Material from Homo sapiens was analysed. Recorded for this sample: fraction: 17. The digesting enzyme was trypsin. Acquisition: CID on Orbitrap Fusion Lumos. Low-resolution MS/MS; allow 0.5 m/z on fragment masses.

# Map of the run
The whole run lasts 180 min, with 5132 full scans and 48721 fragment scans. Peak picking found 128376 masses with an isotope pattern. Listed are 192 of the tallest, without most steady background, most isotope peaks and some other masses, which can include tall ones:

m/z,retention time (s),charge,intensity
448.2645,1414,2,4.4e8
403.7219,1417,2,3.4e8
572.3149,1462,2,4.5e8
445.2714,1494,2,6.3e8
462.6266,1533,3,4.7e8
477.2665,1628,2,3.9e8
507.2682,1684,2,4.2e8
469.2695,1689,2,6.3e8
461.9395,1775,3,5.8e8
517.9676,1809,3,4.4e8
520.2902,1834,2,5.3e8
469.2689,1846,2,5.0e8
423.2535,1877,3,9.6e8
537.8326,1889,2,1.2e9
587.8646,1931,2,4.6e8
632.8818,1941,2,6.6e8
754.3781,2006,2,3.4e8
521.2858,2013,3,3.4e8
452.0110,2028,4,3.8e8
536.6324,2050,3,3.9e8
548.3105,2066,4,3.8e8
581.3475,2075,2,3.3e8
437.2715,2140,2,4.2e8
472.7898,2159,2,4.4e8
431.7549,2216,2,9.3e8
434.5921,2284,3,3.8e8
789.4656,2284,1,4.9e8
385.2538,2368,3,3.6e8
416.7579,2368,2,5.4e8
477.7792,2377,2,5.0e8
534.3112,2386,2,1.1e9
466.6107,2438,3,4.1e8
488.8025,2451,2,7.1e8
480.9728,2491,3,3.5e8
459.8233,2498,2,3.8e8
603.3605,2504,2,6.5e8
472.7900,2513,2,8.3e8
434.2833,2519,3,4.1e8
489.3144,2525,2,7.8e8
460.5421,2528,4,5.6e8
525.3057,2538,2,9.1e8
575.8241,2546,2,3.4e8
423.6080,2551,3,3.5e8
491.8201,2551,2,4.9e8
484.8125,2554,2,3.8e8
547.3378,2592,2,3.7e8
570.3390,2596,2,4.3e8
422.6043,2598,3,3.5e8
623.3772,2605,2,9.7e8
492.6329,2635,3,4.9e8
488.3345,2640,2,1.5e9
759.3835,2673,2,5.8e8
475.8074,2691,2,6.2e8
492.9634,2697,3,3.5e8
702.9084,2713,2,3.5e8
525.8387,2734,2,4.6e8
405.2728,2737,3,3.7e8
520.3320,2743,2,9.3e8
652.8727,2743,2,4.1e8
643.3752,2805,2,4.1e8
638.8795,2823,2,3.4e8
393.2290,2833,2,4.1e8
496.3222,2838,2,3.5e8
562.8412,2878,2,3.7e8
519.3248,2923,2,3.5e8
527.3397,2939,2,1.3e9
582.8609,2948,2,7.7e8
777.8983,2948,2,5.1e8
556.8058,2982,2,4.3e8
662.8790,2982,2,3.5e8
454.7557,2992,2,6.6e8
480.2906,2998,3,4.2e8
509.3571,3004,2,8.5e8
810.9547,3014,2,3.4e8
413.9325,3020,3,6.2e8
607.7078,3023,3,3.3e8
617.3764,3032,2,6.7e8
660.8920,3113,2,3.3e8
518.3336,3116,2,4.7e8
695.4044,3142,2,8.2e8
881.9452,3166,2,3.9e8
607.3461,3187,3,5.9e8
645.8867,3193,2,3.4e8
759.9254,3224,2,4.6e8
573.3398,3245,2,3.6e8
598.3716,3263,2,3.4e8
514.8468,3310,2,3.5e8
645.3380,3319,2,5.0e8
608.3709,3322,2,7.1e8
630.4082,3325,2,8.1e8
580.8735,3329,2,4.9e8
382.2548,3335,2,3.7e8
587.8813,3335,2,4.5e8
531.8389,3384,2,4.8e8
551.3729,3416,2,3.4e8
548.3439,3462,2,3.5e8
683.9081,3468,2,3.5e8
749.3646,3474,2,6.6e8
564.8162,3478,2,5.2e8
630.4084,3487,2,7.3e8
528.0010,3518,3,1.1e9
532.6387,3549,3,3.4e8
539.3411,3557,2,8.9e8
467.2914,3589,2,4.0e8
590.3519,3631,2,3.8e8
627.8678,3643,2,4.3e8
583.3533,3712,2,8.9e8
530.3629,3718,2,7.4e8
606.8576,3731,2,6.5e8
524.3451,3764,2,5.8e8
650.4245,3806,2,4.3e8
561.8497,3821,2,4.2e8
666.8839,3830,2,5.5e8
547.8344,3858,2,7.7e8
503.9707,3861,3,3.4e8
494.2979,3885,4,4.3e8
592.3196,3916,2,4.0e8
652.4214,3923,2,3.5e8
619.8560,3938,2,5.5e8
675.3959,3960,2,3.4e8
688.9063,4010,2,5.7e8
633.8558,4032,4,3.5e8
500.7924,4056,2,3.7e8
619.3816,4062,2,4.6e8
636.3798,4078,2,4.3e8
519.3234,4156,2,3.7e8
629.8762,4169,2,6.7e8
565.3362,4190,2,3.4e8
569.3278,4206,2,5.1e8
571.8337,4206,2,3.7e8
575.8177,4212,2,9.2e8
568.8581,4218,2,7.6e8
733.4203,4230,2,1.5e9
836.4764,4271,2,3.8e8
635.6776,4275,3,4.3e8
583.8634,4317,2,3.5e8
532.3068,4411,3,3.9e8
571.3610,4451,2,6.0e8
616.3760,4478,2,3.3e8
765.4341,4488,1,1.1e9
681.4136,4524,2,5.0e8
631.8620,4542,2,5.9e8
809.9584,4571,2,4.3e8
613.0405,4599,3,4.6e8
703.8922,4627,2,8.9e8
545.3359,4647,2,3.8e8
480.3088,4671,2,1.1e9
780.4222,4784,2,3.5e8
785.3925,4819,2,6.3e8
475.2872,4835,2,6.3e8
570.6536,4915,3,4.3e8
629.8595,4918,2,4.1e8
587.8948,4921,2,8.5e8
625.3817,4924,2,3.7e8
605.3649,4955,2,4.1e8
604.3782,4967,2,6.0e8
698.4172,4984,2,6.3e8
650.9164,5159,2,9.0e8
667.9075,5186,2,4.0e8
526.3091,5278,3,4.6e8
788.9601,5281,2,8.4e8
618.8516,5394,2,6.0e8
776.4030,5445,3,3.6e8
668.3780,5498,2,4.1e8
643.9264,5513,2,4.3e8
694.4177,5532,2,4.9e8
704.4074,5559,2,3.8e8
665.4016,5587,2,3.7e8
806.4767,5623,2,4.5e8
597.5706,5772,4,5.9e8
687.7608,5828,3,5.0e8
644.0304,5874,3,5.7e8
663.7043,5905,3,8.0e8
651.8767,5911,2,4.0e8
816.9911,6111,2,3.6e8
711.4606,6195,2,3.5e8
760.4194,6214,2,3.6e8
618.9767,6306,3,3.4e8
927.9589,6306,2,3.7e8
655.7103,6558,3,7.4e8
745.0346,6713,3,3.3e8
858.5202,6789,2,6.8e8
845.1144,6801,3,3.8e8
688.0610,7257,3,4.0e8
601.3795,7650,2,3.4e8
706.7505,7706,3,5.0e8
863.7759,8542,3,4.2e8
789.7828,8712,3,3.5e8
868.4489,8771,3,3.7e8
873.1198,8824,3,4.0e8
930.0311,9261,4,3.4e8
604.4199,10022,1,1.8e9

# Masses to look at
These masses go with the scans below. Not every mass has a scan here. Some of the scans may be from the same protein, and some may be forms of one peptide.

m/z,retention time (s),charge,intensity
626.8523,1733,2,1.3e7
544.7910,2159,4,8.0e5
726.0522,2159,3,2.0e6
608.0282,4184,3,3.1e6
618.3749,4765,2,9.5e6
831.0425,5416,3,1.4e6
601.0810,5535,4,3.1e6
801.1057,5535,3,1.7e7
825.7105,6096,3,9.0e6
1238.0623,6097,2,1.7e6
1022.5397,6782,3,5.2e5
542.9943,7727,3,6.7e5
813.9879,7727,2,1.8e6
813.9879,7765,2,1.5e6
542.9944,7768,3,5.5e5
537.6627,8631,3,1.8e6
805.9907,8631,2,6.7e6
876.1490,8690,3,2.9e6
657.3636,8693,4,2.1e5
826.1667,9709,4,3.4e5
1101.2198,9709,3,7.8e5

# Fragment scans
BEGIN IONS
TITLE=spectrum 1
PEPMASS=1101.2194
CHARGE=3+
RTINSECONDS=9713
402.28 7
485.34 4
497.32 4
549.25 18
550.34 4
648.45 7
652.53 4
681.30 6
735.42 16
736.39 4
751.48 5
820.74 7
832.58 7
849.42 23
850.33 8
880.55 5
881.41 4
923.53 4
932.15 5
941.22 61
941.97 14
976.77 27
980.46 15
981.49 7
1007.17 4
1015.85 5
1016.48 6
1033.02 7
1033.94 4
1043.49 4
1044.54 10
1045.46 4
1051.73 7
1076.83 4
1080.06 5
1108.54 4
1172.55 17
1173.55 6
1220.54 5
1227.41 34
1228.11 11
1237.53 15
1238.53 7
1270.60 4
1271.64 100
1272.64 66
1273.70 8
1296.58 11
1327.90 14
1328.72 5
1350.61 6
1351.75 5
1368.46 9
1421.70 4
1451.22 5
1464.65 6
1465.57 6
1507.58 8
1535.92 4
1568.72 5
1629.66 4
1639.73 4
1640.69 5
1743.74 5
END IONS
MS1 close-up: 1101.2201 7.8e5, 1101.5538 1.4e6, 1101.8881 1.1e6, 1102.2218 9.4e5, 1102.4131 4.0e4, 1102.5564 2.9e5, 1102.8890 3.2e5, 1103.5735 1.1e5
Assigned peaks:
y4+ 402.28
y5+ +M[+15.9949] 549.25
y6+ +V 648.45
y7+ +S 735.42
y8+ +N 849.42
y9+ +M 980.46
y10+ +Q 1108.54
y11+ +E 1237.53
y12+ +L 1350.61
y13+ +A 1421.70
b5+ 751.48
b6+ +E 880.55
b7+ +Y 1043.49
b8+ +E 1172.55
b9+ +V 1271.64
b12+ +PEA 1568.72
b13+ +A 1639.73
b15++ +QL 941.22
b16++ +A 976.77
b17++ +L 1033.02
b20++ +EQM 1227.41
b22++ +NS 1327.90
b26++ 1535.92
y11-NH3+ 1220.54
b15-H2O++ 932.15
b23-H2O++ 1368.46
y5+ iso1 550.34
y7+ iso1 736.39
y8+ iso1 850.33
y9+ iso1 981.49
b8+ iso1 1173.55
y11+ iso1 1238.53
b9+ iso1 1272.64
y12+ iso1 1351.75
b13+ iso1 1640.69
Call: [+229.1629]-GFAFVEYEVPEAAQLALEQMNSVM[+15.9949]LGGR
P(correct): 99%
Other candidates: -
Source protein: Poly(U)-binding-splicing factor PUF60 (PUF60, Q9UHX1)

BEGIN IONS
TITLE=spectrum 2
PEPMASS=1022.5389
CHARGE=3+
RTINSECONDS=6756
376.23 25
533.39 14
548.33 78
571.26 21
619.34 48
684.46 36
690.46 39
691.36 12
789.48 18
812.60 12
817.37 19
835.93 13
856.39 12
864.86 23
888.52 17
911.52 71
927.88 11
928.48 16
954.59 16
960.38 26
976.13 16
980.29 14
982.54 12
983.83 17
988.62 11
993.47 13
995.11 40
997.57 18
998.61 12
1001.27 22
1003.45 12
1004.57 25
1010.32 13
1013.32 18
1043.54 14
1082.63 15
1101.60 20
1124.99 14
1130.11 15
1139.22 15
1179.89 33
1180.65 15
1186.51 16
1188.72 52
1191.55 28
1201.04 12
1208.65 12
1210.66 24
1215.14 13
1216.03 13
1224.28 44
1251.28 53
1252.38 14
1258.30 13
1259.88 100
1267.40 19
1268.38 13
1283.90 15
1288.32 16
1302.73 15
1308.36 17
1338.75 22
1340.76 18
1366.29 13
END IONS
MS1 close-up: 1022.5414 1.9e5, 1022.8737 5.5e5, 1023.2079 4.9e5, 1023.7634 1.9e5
Assigned peaks:
y1+ +K[+229.1629] 376.23
y3+ +GD 548.33
y4+ +A 619.34
y5+ +A 690.46
y6+ +V 789.48
y7+ +V 888.52
y10+ +AAA 1101.60
y13+ +PAA 1340.76
y17++ 835.93
y19++ +QG 928.48
y24++ 1191.55
y26++ +AL 1283.90
b6+ 571.26
b7+ +L 684.46
b8+ +Q 812.60
b9+ +V 911.52
b11+ +NG 1082.63
b12+ +Q 1210.66
b13+ +Q 1338.75
b25++ 1139.22
b26++ +V 1188.72
b27++ +A 1224.28
b28++ +A 1259.88
b29++ +G 1288.32
b25-H2O++ 1130.11
b26-H2O++ 1179.89
b27-H2O++ 1215.14
a10+ 997.57
y5+ iso1 691.36
Call: [+42.0106]-ATATIALQVNGQQGGGSEPAAAAAVVAAGDK[+229.1629]
P(correct): 99%
Other candidates: -
Source protein: Poly(U)-binding-splicing factor PUF60 (PUF60, Q9UHX1)

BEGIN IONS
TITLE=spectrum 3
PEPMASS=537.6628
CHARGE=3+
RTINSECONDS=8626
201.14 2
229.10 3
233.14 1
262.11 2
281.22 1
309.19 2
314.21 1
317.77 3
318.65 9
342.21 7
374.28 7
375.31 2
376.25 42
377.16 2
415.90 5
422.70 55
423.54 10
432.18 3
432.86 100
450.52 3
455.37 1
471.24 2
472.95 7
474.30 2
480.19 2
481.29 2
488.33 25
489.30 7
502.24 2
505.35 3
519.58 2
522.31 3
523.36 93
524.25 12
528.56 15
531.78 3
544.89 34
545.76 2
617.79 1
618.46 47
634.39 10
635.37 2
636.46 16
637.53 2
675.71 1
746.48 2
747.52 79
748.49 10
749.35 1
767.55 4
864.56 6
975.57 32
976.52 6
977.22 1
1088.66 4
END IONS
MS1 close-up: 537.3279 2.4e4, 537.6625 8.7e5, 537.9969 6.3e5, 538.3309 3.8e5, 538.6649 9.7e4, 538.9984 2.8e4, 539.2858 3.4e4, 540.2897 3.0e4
Assigned peaks:
y1+ +K[+229.1629] 376.25
y2+ +F 523.36
y2++ 262.11
y3+ +L 636.46
y3++ 318.65
y4+ +M 767.55
y5+ +P 864.56
y5++ 432.86
b3+ +[+229.1629]-QLY 634.39
b4+ +L 747.52
b4++ 374.28
b5++ +P 422.70
b6+ +M 975.57
b6++ 488.33
b7+ +L 1088.66
b7++ 544.89
y2-H2O+ 505.35
b8++ or y3-H2O+ 618.46
p-H2O+++ 531.78
y1+ iso1 377.16
y2+ iso1 524.25
b3+ iso1 635.37
y3+ iso1 637.53
b4+ iso1 748.49
b6+ iso1 976.52
Call: [+229.1629]-QLYLPMLFK[+229.1629]
P(correct): 99%
Other candidates: -
Source protein: Exportin-1 (XPO1, O14980)

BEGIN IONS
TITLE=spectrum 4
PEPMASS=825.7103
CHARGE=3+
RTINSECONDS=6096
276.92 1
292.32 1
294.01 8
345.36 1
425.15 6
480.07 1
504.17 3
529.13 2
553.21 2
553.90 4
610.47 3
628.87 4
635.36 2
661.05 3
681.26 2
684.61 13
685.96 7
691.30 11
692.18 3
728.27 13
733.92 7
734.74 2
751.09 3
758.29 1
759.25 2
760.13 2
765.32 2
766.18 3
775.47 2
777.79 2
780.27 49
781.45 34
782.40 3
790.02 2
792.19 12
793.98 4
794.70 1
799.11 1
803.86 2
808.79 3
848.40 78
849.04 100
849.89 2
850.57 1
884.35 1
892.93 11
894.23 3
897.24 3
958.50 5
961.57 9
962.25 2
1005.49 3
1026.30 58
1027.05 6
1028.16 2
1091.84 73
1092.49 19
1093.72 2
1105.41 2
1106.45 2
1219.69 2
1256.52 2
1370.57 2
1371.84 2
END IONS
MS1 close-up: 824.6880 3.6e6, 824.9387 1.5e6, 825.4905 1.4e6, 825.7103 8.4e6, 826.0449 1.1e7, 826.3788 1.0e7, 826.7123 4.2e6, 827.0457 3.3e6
Assigned peaks:
y2+ +C[+57.0215]D 294.01
y3+ +M 425.15
y6+ +PEE 780.27
y10+ 1256.52
y10++ 628.87
y11+ +N 1370.57
y11++ 685.96
y15++ 892.93
b4+ 691.30
b7+ +PGI 958.50
b8+ +F 1105.41
b9++ +N 610.47
b12++ +PHE 792.19
b13++ +I 848.40
b14++ +P 897.24
b15++ +E 961.57
b16++ +E 1026.30
b17++ +M 1091.84
b4+ iso1 692.18
Call: [+229.1629]-QM[+15.9949]SVPGIFNPHEIPEEMC[+57.0215]D
P(correct): 99%
Other candidates: -
Source protein: Exportin-1 (XPO1, O14980)

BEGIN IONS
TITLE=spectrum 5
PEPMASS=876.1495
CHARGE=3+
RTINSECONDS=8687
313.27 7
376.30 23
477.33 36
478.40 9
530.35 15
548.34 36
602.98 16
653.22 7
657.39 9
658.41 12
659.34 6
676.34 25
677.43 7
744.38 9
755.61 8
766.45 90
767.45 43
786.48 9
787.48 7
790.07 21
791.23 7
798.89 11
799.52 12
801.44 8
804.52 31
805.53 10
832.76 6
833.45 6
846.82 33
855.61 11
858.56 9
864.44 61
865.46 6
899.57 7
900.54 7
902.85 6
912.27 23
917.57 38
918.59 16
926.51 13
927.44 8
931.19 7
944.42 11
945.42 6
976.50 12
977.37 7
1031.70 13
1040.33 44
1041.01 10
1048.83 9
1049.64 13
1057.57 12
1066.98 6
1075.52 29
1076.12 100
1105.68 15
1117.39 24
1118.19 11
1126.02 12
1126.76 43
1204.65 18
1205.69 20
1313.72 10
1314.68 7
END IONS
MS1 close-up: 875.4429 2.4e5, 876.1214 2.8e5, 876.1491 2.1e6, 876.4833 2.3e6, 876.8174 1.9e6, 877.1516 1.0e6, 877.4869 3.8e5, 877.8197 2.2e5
Assigned peaks:
y1+ +K[+229.1629] 376.30
y2+ +T 477.33
y3+ +A 548.34
y4+ +Q 676.34
y5+ +Q 804.52
y6+ +I 917.57
y14++ 931.19
b3+ +[+229.1629]-YM[+15.9949]L 653.22
b4+ +L 766.45
b7+ +PNQ 1105.68
b8+ +V 1204.65
b8++ 602.98
b10++ +W[+3.9949]D 755.61
b11++ +S 798.89
b12++ +I 855.61
b13++ +I 912.27
b14++ +Q 976.50
b15++ +Q 1040.33
b16++ +A 1075.52
b17++ +T 1126.02
y3-H2O+ 530.35
y4-H2O+ 658.41
y5-H2O+ 786.48
y6-H2O+ 899.57
y6-NH3+ 900.54
b11-H2O++ 790.07
b17-H2O++ or y17++ 1117.39
y2+ iso1 478.40
y4-H2O+ iso1 659.34
y4+ iso1 677.43
b4+ iso1 767.45
y5+ iso1 805.53
y6+ iso1 918.59
Call: [+229.1629]-YM[+15.9949]LLPNQVW[+3.9949]DSIIQQATK[+229.1629]
P(correct): 85%
Other candidates: -
Source protein: Exportin-1 (XPO1, O14980)

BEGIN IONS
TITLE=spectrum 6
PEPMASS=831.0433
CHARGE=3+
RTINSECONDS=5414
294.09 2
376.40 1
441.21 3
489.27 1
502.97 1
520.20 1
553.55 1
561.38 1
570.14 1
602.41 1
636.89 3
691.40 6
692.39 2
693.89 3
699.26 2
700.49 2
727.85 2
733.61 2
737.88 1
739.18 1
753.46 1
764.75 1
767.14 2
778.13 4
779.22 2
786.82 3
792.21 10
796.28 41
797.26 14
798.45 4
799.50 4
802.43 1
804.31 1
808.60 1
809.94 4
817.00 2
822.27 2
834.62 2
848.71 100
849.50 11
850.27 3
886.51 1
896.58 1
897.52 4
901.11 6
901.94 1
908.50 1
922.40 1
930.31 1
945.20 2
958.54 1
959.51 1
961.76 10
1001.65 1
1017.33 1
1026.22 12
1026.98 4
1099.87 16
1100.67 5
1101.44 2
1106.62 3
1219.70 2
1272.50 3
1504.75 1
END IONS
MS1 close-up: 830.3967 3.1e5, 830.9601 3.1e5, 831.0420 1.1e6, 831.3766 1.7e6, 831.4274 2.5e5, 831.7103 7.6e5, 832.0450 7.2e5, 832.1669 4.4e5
Against scan 4, this peptide measures about 16.00 Da heavier. Shared peaks include that scan's b4+, b12++, b13++, b15++, b16++ and y2+. Shifted by that mass, divided by the ion's charge: that scan's b17++ to 1099.87, y3+ to 441.21, y6+ to 796.28, y10+ to 1272.50, y10++ to 636.89.
Assigned peaks:
y2+ +C[+57.0215]D 294.09
y3+ +M[+15.9949] 441.21
y6+ +PEE 796.28
y10+ 1272.50
y10++ 636.89
y11++ +N 693.89
y15++ 901.11
b4+ 691.40
b9+ 1219.70
b11++ +PH 727.85
b12++ +E 792.21
b13++ +I 848.71
b15++ +PE 961.76
b16++ +E 1026.22
b17++ +M[+15.9949] 1099.87
b4+ iso1 692.39
y6+ iso1 797.26
Call: [+229.1629]-QM[+15.9949]SVPGIFNPHEIPEEM[+15.9949]C[+57.0215]D
P(correct): 99%
Other candidates: -
Source protein: Exportin-1 (XPO1, O14980)

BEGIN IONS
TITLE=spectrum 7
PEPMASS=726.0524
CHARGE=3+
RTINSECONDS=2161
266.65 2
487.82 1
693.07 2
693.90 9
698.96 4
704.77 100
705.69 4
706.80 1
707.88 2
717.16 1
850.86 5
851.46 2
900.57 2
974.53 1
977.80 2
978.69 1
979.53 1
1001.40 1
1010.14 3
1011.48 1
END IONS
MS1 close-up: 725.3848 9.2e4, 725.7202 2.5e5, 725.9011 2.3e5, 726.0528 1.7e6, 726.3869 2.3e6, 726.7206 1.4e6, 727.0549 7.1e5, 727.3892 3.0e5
Assigned peaks:
y14++ 850.86
y15++ +V 900.57
Call: [+229.1629]-M[+15.9949]VPSAAASQNPESEK[+229.1629]R
P(correct): 90%
Other candidates: -
Source protein: Serine protease FAM111A (FAM111A, Q96PZ2)

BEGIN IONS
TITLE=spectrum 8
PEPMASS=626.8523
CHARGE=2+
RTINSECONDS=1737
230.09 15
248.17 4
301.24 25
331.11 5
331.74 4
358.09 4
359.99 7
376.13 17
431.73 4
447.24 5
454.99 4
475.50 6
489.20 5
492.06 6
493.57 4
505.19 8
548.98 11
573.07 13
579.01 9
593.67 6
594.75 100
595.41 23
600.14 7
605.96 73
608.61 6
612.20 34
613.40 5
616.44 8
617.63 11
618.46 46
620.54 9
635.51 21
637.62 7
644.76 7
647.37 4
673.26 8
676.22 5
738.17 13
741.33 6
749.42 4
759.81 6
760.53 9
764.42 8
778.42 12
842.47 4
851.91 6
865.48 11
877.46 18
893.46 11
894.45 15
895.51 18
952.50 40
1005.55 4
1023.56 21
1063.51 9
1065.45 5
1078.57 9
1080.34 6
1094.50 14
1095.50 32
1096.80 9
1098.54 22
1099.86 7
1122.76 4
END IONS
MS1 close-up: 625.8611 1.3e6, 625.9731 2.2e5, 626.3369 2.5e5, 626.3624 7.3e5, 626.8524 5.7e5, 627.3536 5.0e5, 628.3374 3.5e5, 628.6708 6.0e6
Assigned peaks:
y2+ +VK[+229.1629] 475.50
y3+ +C[+57.0215] 635.51
y4+ +E 764.42
y5+ +T 865.48
y6+ +S 952.50
b1+ +[+229.1629]-A 301.24
b3+ +ST 489.20
b5+ +EC[+57.0215] 778.42
b6+ +V 877.46
Call: [+229.1629]-ASTEC[+57.0215]VK[+229.1629]
P(correct): 99%
Other candidates: -
Source protein: Serine protease FAM111A (FAM111A, Q96PZ2)

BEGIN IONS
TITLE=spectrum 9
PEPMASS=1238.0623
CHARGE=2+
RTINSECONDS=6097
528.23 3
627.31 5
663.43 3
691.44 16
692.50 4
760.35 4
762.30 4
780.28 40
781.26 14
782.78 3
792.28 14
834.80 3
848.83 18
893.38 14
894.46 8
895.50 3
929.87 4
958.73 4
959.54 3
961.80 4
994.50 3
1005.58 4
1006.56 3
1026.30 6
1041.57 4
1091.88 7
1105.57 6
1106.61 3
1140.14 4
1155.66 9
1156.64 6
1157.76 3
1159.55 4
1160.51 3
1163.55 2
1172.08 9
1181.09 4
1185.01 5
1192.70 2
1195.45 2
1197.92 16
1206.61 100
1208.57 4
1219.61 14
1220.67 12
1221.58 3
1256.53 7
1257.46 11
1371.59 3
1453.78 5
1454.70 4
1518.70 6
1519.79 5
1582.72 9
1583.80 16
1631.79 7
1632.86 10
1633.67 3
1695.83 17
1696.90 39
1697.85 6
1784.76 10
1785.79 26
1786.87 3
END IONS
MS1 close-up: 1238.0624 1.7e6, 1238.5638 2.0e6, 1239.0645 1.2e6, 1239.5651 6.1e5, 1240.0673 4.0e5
The same neutral mass as scan 4, at another charge and at about the same time. Recurring here: scan 4's b4+, b8+, y6+ and y10+.
Assigned peaks:
y6+ 780.28
y7+ +I 893.38
y9+ +HE 1159.55
y10+ +P 1256.53
y15+ 1784.76
b4+ 691.44
b8+ 1105.57
b9+ +N 1219.61
b11+ +PH 1453.78
b12+ +E 1582.72
b13+ +I 1695.83
y6-H2O+ 762.30
a4+ 663.43
a5+ 760.35
b4+ iso1 692.50
y6+ iso1 781.26
y7+ iso1 894.46
b8+ iso1 1106.61
y9+ iso1 1160.51
b9+ iso1 1220.67
b11+ iso1 1454.70
Call: [+229.1629]-QM[+15.9949]SVPGIFNPHEIPEEMC[+57.0215]D
P(correct): 99%
Other candidates: -
Source protein: Exportin-1 (XPO1, O14980)

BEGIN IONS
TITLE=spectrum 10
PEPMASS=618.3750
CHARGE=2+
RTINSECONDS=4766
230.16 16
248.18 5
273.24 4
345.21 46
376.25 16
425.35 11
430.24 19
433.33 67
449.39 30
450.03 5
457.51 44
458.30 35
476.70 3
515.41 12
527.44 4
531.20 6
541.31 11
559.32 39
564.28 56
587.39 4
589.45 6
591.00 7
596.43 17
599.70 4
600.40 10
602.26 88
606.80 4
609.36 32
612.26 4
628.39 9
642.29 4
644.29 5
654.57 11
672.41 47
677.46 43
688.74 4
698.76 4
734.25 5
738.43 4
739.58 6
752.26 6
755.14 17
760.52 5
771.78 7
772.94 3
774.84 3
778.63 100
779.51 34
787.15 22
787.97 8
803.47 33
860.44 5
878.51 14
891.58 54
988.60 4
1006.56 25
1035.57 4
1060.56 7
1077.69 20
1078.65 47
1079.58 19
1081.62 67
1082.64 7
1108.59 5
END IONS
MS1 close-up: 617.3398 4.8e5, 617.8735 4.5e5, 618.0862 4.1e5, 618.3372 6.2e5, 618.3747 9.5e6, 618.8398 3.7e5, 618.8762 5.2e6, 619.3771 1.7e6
Assigned peaks:
y1+ +K[+229.1629] 376.25
y2+ +G 433.33
y3+ +M 564.28
y4+ +L 677.46
y5+ +T 778.63
y6+ +L 891.58
b1+ +[+229.1629]-D 345.21
b3+ +LT 559.32
b4+ +L 672.41
b5+ +M 803.47
b6+ +G 860.44
y5-H2O+ 760.52
b3-H2O+ 541.31
a2+ 430.24
p-H2O++ 609.36
y5+ iso1 779.51
Call: [+229.1629]-DLTLMGK[+229.1629]
P(correct): 99%
Other candidates: -
Source protein: ALS2 C-terminal-like protein (ALS2CL, Q60I27)

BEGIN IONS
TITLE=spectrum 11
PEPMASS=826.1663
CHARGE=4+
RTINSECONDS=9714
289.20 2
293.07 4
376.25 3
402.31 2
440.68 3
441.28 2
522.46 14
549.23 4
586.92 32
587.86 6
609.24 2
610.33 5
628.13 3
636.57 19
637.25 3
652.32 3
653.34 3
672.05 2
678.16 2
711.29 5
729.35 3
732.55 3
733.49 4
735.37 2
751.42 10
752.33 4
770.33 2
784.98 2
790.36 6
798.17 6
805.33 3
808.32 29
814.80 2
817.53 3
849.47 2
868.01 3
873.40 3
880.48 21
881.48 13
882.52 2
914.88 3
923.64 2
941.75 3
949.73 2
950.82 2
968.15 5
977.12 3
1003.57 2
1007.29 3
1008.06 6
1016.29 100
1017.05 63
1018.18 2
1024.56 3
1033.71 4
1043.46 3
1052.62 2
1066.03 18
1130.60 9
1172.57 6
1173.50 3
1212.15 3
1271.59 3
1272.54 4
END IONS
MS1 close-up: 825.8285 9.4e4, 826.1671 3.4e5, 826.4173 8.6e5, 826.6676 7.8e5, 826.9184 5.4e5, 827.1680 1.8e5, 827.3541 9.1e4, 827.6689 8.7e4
Same neutral mass as scan 1, at another charge and at about the same time. Shared peaks include that scan's b6+, b7+, b8+, b9+, y4+, y5+, y7+ and y8+.
Assigned peaks:
y3+ +GGR 289.20
y4+ +L 402.31
y5+ +M[+15.9949] 549.23
y7+ +SV 735.37
y8+ +N 849.47
y19++ 1016.29
y20++ +V 1066.03
b4+ 652.32
b5+ +V 751.42
b6+ +E 880.48
b7+ +Y 1043.46
b7++ 522.46
b8+ +E 1172.57
b8++ 586.92
b9+ +V 1271.59
b9++ 636.57
b5-H2O+ 733.49
b5+ iso1 752.33
b6+ iso1 881.48
b8+ iso1 1173.50
Call: [+229.1629]-GFAFVEYEVPEAAQLALEQMNSVM[+15.9949]LGGR
P(correct): 90%
Other candidates: -
Source protein: Poly(U)-binding-splicing factor PUF60 (PUF60, Q9UHX1)

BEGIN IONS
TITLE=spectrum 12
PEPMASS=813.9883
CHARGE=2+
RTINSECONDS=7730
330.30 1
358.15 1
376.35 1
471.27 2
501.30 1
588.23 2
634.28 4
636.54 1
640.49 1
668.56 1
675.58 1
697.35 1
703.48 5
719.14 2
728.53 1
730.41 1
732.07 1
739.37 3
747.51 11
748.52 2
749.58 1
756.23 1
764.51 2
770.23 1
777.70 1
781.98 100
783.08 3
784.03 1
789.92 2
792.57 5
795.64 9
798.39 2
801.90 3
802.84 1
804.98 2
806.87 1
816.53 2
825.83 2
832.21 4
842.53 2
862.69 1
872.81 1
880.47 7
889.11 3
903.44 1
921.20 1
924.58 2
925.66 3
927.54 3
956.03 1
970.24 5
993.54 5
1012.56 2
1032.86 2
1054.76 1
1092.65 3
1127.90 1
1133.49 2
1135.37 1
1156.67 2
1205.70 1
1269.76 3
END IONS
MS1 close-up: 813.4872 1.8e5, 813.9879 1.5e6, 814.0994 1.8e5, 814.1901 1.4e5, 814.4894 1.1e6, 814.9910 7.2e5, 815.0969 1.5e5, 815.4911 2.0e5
Compared with scan 3, the neutral mass is about 16.00 Da heavier. The peaks in common include that scan's b3+ and b4+. Shifted by that mass: that scan's y5+ to 880.47.
Assigned peaks:
y5+ 880.47
y6+ +L 993.54
y7+ +Y 1156.67
y8+ +L 1269.76
b2+ +[+229.1629]-QL 471.27
b3+ +Y 634.28
b4+ +L 747.51
a5+ 816.53
p-H2O++ 804.98
b4+ iso1 748.52
Call: [+229.1629]-QLYLPM[+15.9949]LFK[+229.1629]
P(correct): 90%
Other candidates: -
Source protein: Exportin-1 (XPO1, O14980)

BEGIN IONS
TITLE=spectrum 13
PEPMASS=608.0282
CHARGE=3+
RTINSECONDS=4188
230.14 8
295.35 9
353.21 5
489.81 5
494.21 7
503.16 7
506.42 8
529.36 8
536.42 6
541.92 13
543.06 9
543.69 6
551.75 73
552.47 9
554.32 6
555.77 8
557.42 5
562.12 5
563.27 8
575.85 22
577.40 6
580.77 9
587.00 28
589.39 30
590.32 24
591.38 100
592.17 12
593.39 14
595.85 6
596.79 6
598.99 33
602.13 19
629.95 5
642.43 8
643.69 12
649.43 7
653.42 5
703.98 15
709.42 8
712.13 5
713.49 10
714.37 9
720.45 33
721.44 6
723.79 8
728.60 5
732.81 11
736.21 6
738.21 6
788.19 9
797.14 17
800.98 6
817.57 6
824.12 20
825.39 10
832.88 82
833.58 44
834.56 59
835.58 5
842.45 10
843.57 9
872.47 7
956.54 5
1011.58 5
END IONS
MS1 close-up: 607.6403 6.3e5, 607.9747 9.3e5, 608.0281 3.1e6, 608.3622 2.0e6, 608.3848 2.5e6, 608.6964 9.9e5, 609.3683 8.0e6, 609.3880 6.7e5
Assigned peaks:
y2+ +C[+57.0215]K[+229.1629] 536.42
y3+ +L 649.43
y4+ +A 720.45
y6++ +K[+229.1629]D 596.79
y7++ +I 653.42
y8++ +T 703.98
b6++ 551.75
b9++ +ALC[+57.0215] 723.79
p-H2O+++ 602.13
y4+ iso1 721.44
Call: [+229.1629]-GETIK[+229.1629]DALC[+57.0215]K[+229.1629]
P(correct): 99%
Other candidates: -
Source protein: Serine protease FAM111A (FAM111A, Q96PZ2)

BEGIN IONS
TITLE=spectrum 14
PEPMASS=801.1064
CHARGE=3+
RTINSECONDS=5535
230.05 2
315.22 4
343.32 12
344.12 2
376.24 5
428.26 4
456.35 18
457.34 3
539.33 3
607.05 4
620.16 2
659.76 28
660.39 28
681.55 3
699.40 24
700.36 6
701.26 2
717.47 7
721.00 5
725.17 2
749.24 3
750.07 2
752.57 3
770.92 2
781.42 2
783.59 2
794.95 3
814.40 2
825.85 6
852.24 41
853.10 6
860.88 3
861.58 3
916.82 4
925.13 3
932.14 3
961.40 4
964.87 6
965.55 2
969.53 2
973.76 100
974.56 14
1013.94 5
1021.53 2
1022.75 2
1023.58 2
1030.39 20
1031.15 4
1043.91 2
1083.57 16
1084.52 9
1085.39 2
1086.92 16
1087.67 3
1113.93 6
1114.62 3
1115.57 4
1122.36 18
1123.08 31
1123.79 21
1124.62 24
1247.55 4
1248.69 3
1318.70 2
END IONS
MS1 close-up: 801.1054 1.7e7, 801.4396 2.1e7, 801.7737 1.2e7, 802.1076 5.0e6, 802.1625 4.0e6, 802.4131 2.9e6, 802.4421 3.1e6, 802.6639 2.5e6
Assigned peaks:
y1+ +K[+229.1629] 376.24
y2+ +Y 539.33
y3+ +C[+57.0215] 699.40
y4+ +D 814.40
y5+ +F 961.40
y6+ +K[+229.1629] 1318.70
y6++ 659.76
y7++ +D 717.47
y10++ +ASE 860.88
y11++ +Q 925.13
y12++ +P 973.76
y13++ +L 1030.39
b1+ +[+229.1629]-L 343.32
b2+ +L 456.35
b4+ +PQ 681.55
b5+ +A 752.57
b8+ +SED 1083.57
b9++ +K[+229.1629] 721.00
b11++ +FD 852.24
b12++ +C[+57.0215] 932.14
a1+ 315.22
a2+ 428.26
b2+ iso1 457.34
y3+ iso1 700.36
b8+ iso1 1084.52
Call: [+229.1629]-LLPQASEDK[+229.1629]FDC[+57.0215]YK[+229.1629]
P(correct): 99%
Other candidates: -
Source protein: ALS2 C-terminal-like protein (ALS2CL, Q60I27)

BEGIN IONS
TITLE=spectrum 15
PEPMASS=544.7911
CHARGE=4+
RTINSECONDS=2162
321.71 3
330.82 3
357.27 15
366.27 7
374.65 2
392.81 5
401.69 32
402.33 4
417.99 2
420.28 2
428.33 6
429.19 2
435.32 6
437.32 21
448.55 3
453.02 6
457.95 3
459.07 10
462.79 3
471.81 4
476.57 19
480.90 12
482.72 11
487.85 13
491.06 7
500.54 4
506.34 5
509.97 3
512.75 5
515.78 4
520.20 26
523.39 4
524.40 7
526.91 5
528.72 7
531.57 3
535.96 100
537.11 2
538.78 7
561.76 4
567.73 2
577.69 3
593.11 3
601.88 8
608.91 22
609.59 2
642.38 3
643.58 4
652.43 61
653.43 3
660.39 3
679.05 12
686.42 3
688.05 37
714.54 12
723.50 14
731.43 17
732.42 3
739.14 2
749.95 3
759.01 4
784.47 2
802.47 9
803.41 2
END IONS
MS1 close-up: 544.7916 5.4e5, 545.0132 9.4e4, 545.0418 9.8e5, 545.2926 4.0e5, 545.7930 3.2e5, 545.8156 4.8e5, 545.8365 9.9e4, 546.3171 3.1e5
Assigned peaks:
y6++ 487.85
y8++ +QN 608.91
y9++ +S 652.43
y10++ +A 688.05
y10+++ 459.07
y11++ +A 723.50
y11+++ 482.72
b4+ 660.39
b5+ +A 731.43
b7++ +AA 437.32
b8++ +S 480.90
y10-H2O++ 679.05
b9-H2O++ 535.96
b6+ or y13++ 802.47
b5+ iso1 732.42
Call: [+229.1629]-M[+15.9949]VPSAAASQNPESEK[+229.1629]R
P(correct): 99%
Other candidates: -
Source protein: Serine protease FAM111A (FAM111A, Q96PZ2)

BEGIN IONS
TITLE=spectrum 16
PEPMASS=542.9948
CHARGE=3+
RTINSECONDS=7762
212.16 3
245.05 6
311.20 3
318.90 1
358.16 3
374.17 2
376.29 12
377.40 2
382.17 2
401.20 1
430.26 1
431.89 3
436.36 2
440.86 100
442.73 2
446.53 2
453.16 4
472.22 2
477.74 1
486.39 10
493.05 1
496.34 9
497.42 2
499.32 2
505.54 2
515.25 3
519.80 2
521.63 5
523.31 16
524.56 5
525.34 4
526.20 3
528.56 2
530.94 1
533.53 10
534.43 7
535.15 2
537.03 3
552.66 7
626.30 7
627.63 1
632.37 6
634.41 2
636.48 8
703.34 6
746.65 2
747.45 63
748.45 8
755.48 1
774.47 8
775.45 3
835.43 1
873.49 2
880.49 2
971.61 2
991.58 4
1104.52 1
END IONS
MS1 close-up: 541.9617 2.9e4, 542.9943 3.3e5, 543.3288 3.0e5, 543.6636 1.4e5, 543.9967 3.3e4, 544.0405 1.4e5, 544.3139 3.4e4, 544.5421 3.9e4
Same neutral mass as scan 12, at another charge. Shared peaks include that scan's b3+, b4+ and y5+.
Assigned peaks:
y1+ +K[+229.1629] 376.29
y2+ +F 523.31
y3+ +L 636.48
y5+ +PM[+15.9949] 880.49
y5++ 440.86
b1+ +[+229.1629]-Q 358.16
b3+ +LY 634.41
b4+ +L 747.45
b4++ 374.17
b6+ +PM[+15.9949] 991.58
b6++ 496.34
y1+ iso1 377.40
b4+ iso1 748.45
Call: [+229.1629]-QLYLPM[+15.9949]LFK[+229.1629]
P(correct): 99%
Other candidates: -
Source protein: Exportin-1 (XPO1, O14980)

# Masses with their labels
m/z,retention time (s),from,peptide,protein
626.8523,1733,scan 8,[+229.1629]-ASTEC[+57.0215]VK[+229.1629],FAM111A
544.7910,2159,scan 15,[+229.1629]-M[+15.9949]VPSAAASQNPESEK[+229.1629]R,FAM111A
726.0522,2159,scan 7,[+229.1629]-M[+15.9949]VPSAAASQNPESEK[+229.1629]R,FAM111A
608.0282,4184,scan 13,[+229.1629]-GETIK[+229.1629]DALC[+57.0215]K[+229.1629],FAM111A
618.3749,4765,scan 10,[+229.1629]-DLTLMGK[+229.1629],ALS2CL
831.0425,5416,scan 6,[+229.1629]-QM[+15.9949]SVPGIFNPHEIPEEM[+15.9949]C[+57.0215]D,XPO1
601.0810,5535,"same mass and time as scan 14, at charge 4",[+229.1629]-LLPQASEDK[+229.1629]FDC[+57.0215]YK[+229.1629],ALS2CL
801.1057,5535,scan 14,[+229.1629]-LLPQASEDK[+229.1629]FDC[+57.0215]YK[+229.1629],ALS2CL
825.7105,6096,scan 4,[+229.1629]-QM[+15.9949]SVPGIFNPHEIPEEMC[+57.0215]D,XPO1
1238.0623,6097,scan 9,[+229.1629]-QM[+15.9949]SVPGIFNPHEIPEEMC[+57.0215]D,XPO1
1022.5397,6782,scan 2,[+42.0106]-ATATIALQVNGQQGGGSEPAAAAAVVAAGDK[+229.1629],PUF60
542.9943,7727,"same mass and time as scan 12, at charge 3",[+229.1629]-QLYLPM[+15.9949]LFK[+229.1629],XPO1
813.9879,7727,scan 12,[+229.1629]-QLYLPM[+15.9949]LFK[+229.1629],XPO1
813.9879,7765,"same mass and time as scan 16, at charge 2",[+229.1629]-QLYLPM[+15.9949]LFK[+229.1629],XPO1
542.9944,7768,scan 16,[+229.1629]-QLYLPM[+15.9949]LFK[+229.1629],XPO1
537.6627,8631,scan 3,[+229.1629]-QLYLPMLFK[+229.1629],XPO1
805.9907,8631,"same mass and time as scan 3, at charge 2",[+229.1629]-QLYLPMLFK[+229.1629],XPO1
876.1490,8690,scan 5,[+229.1629]-YM[+15.9949]LLPNQVW[+3.9949]DSIIQQATK[+229.1629],XPO1
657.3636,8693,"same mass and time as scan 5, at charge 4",[+229.1629]-YM[+15.9949]LLPNQVW[+3.9949]DSIIQQATK[+229.1629],XPO1
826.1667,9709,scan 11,[+229.1629]-GFAFVEYEVPEAAQLALEQMNSVM[+15.9949]LGGR,PUF60
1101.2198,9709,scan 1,[+229.1629]-GFAFVEYEVPEAAQLALEQMNSVM[+15.9949]LGGR,PUF60

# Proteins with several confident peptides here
- Scans 1, 2 and 11: 2 peptides of Poly(U)-binding-splicing factor PUF60 (PUF60, Q9UHX1). These scans cover residues 2-32 and 171-198 of its 559 residues.
- Scans 3, 4, 5, 6, 9, 12 and 16: 3 peptides of Exportin-1 (XPO1, O14980). These scans cover residues 407-415, 657-674 and 1053-1071 of its 1071 residues.
- Scans 7, 8, 13 and 15: 3 peptides of Serine protease FAM111A (FAM111A, Q96PZ2). These scans cover residues 177-183, 218-227 and 272-287 of its 611 residues.
- Scans 10 and 14: 2 peptides of ALS2 C-terminal-like protein (ALS2CL, Q60I27). These scans cover residues 397-410 and 536-542 of its 953 residues.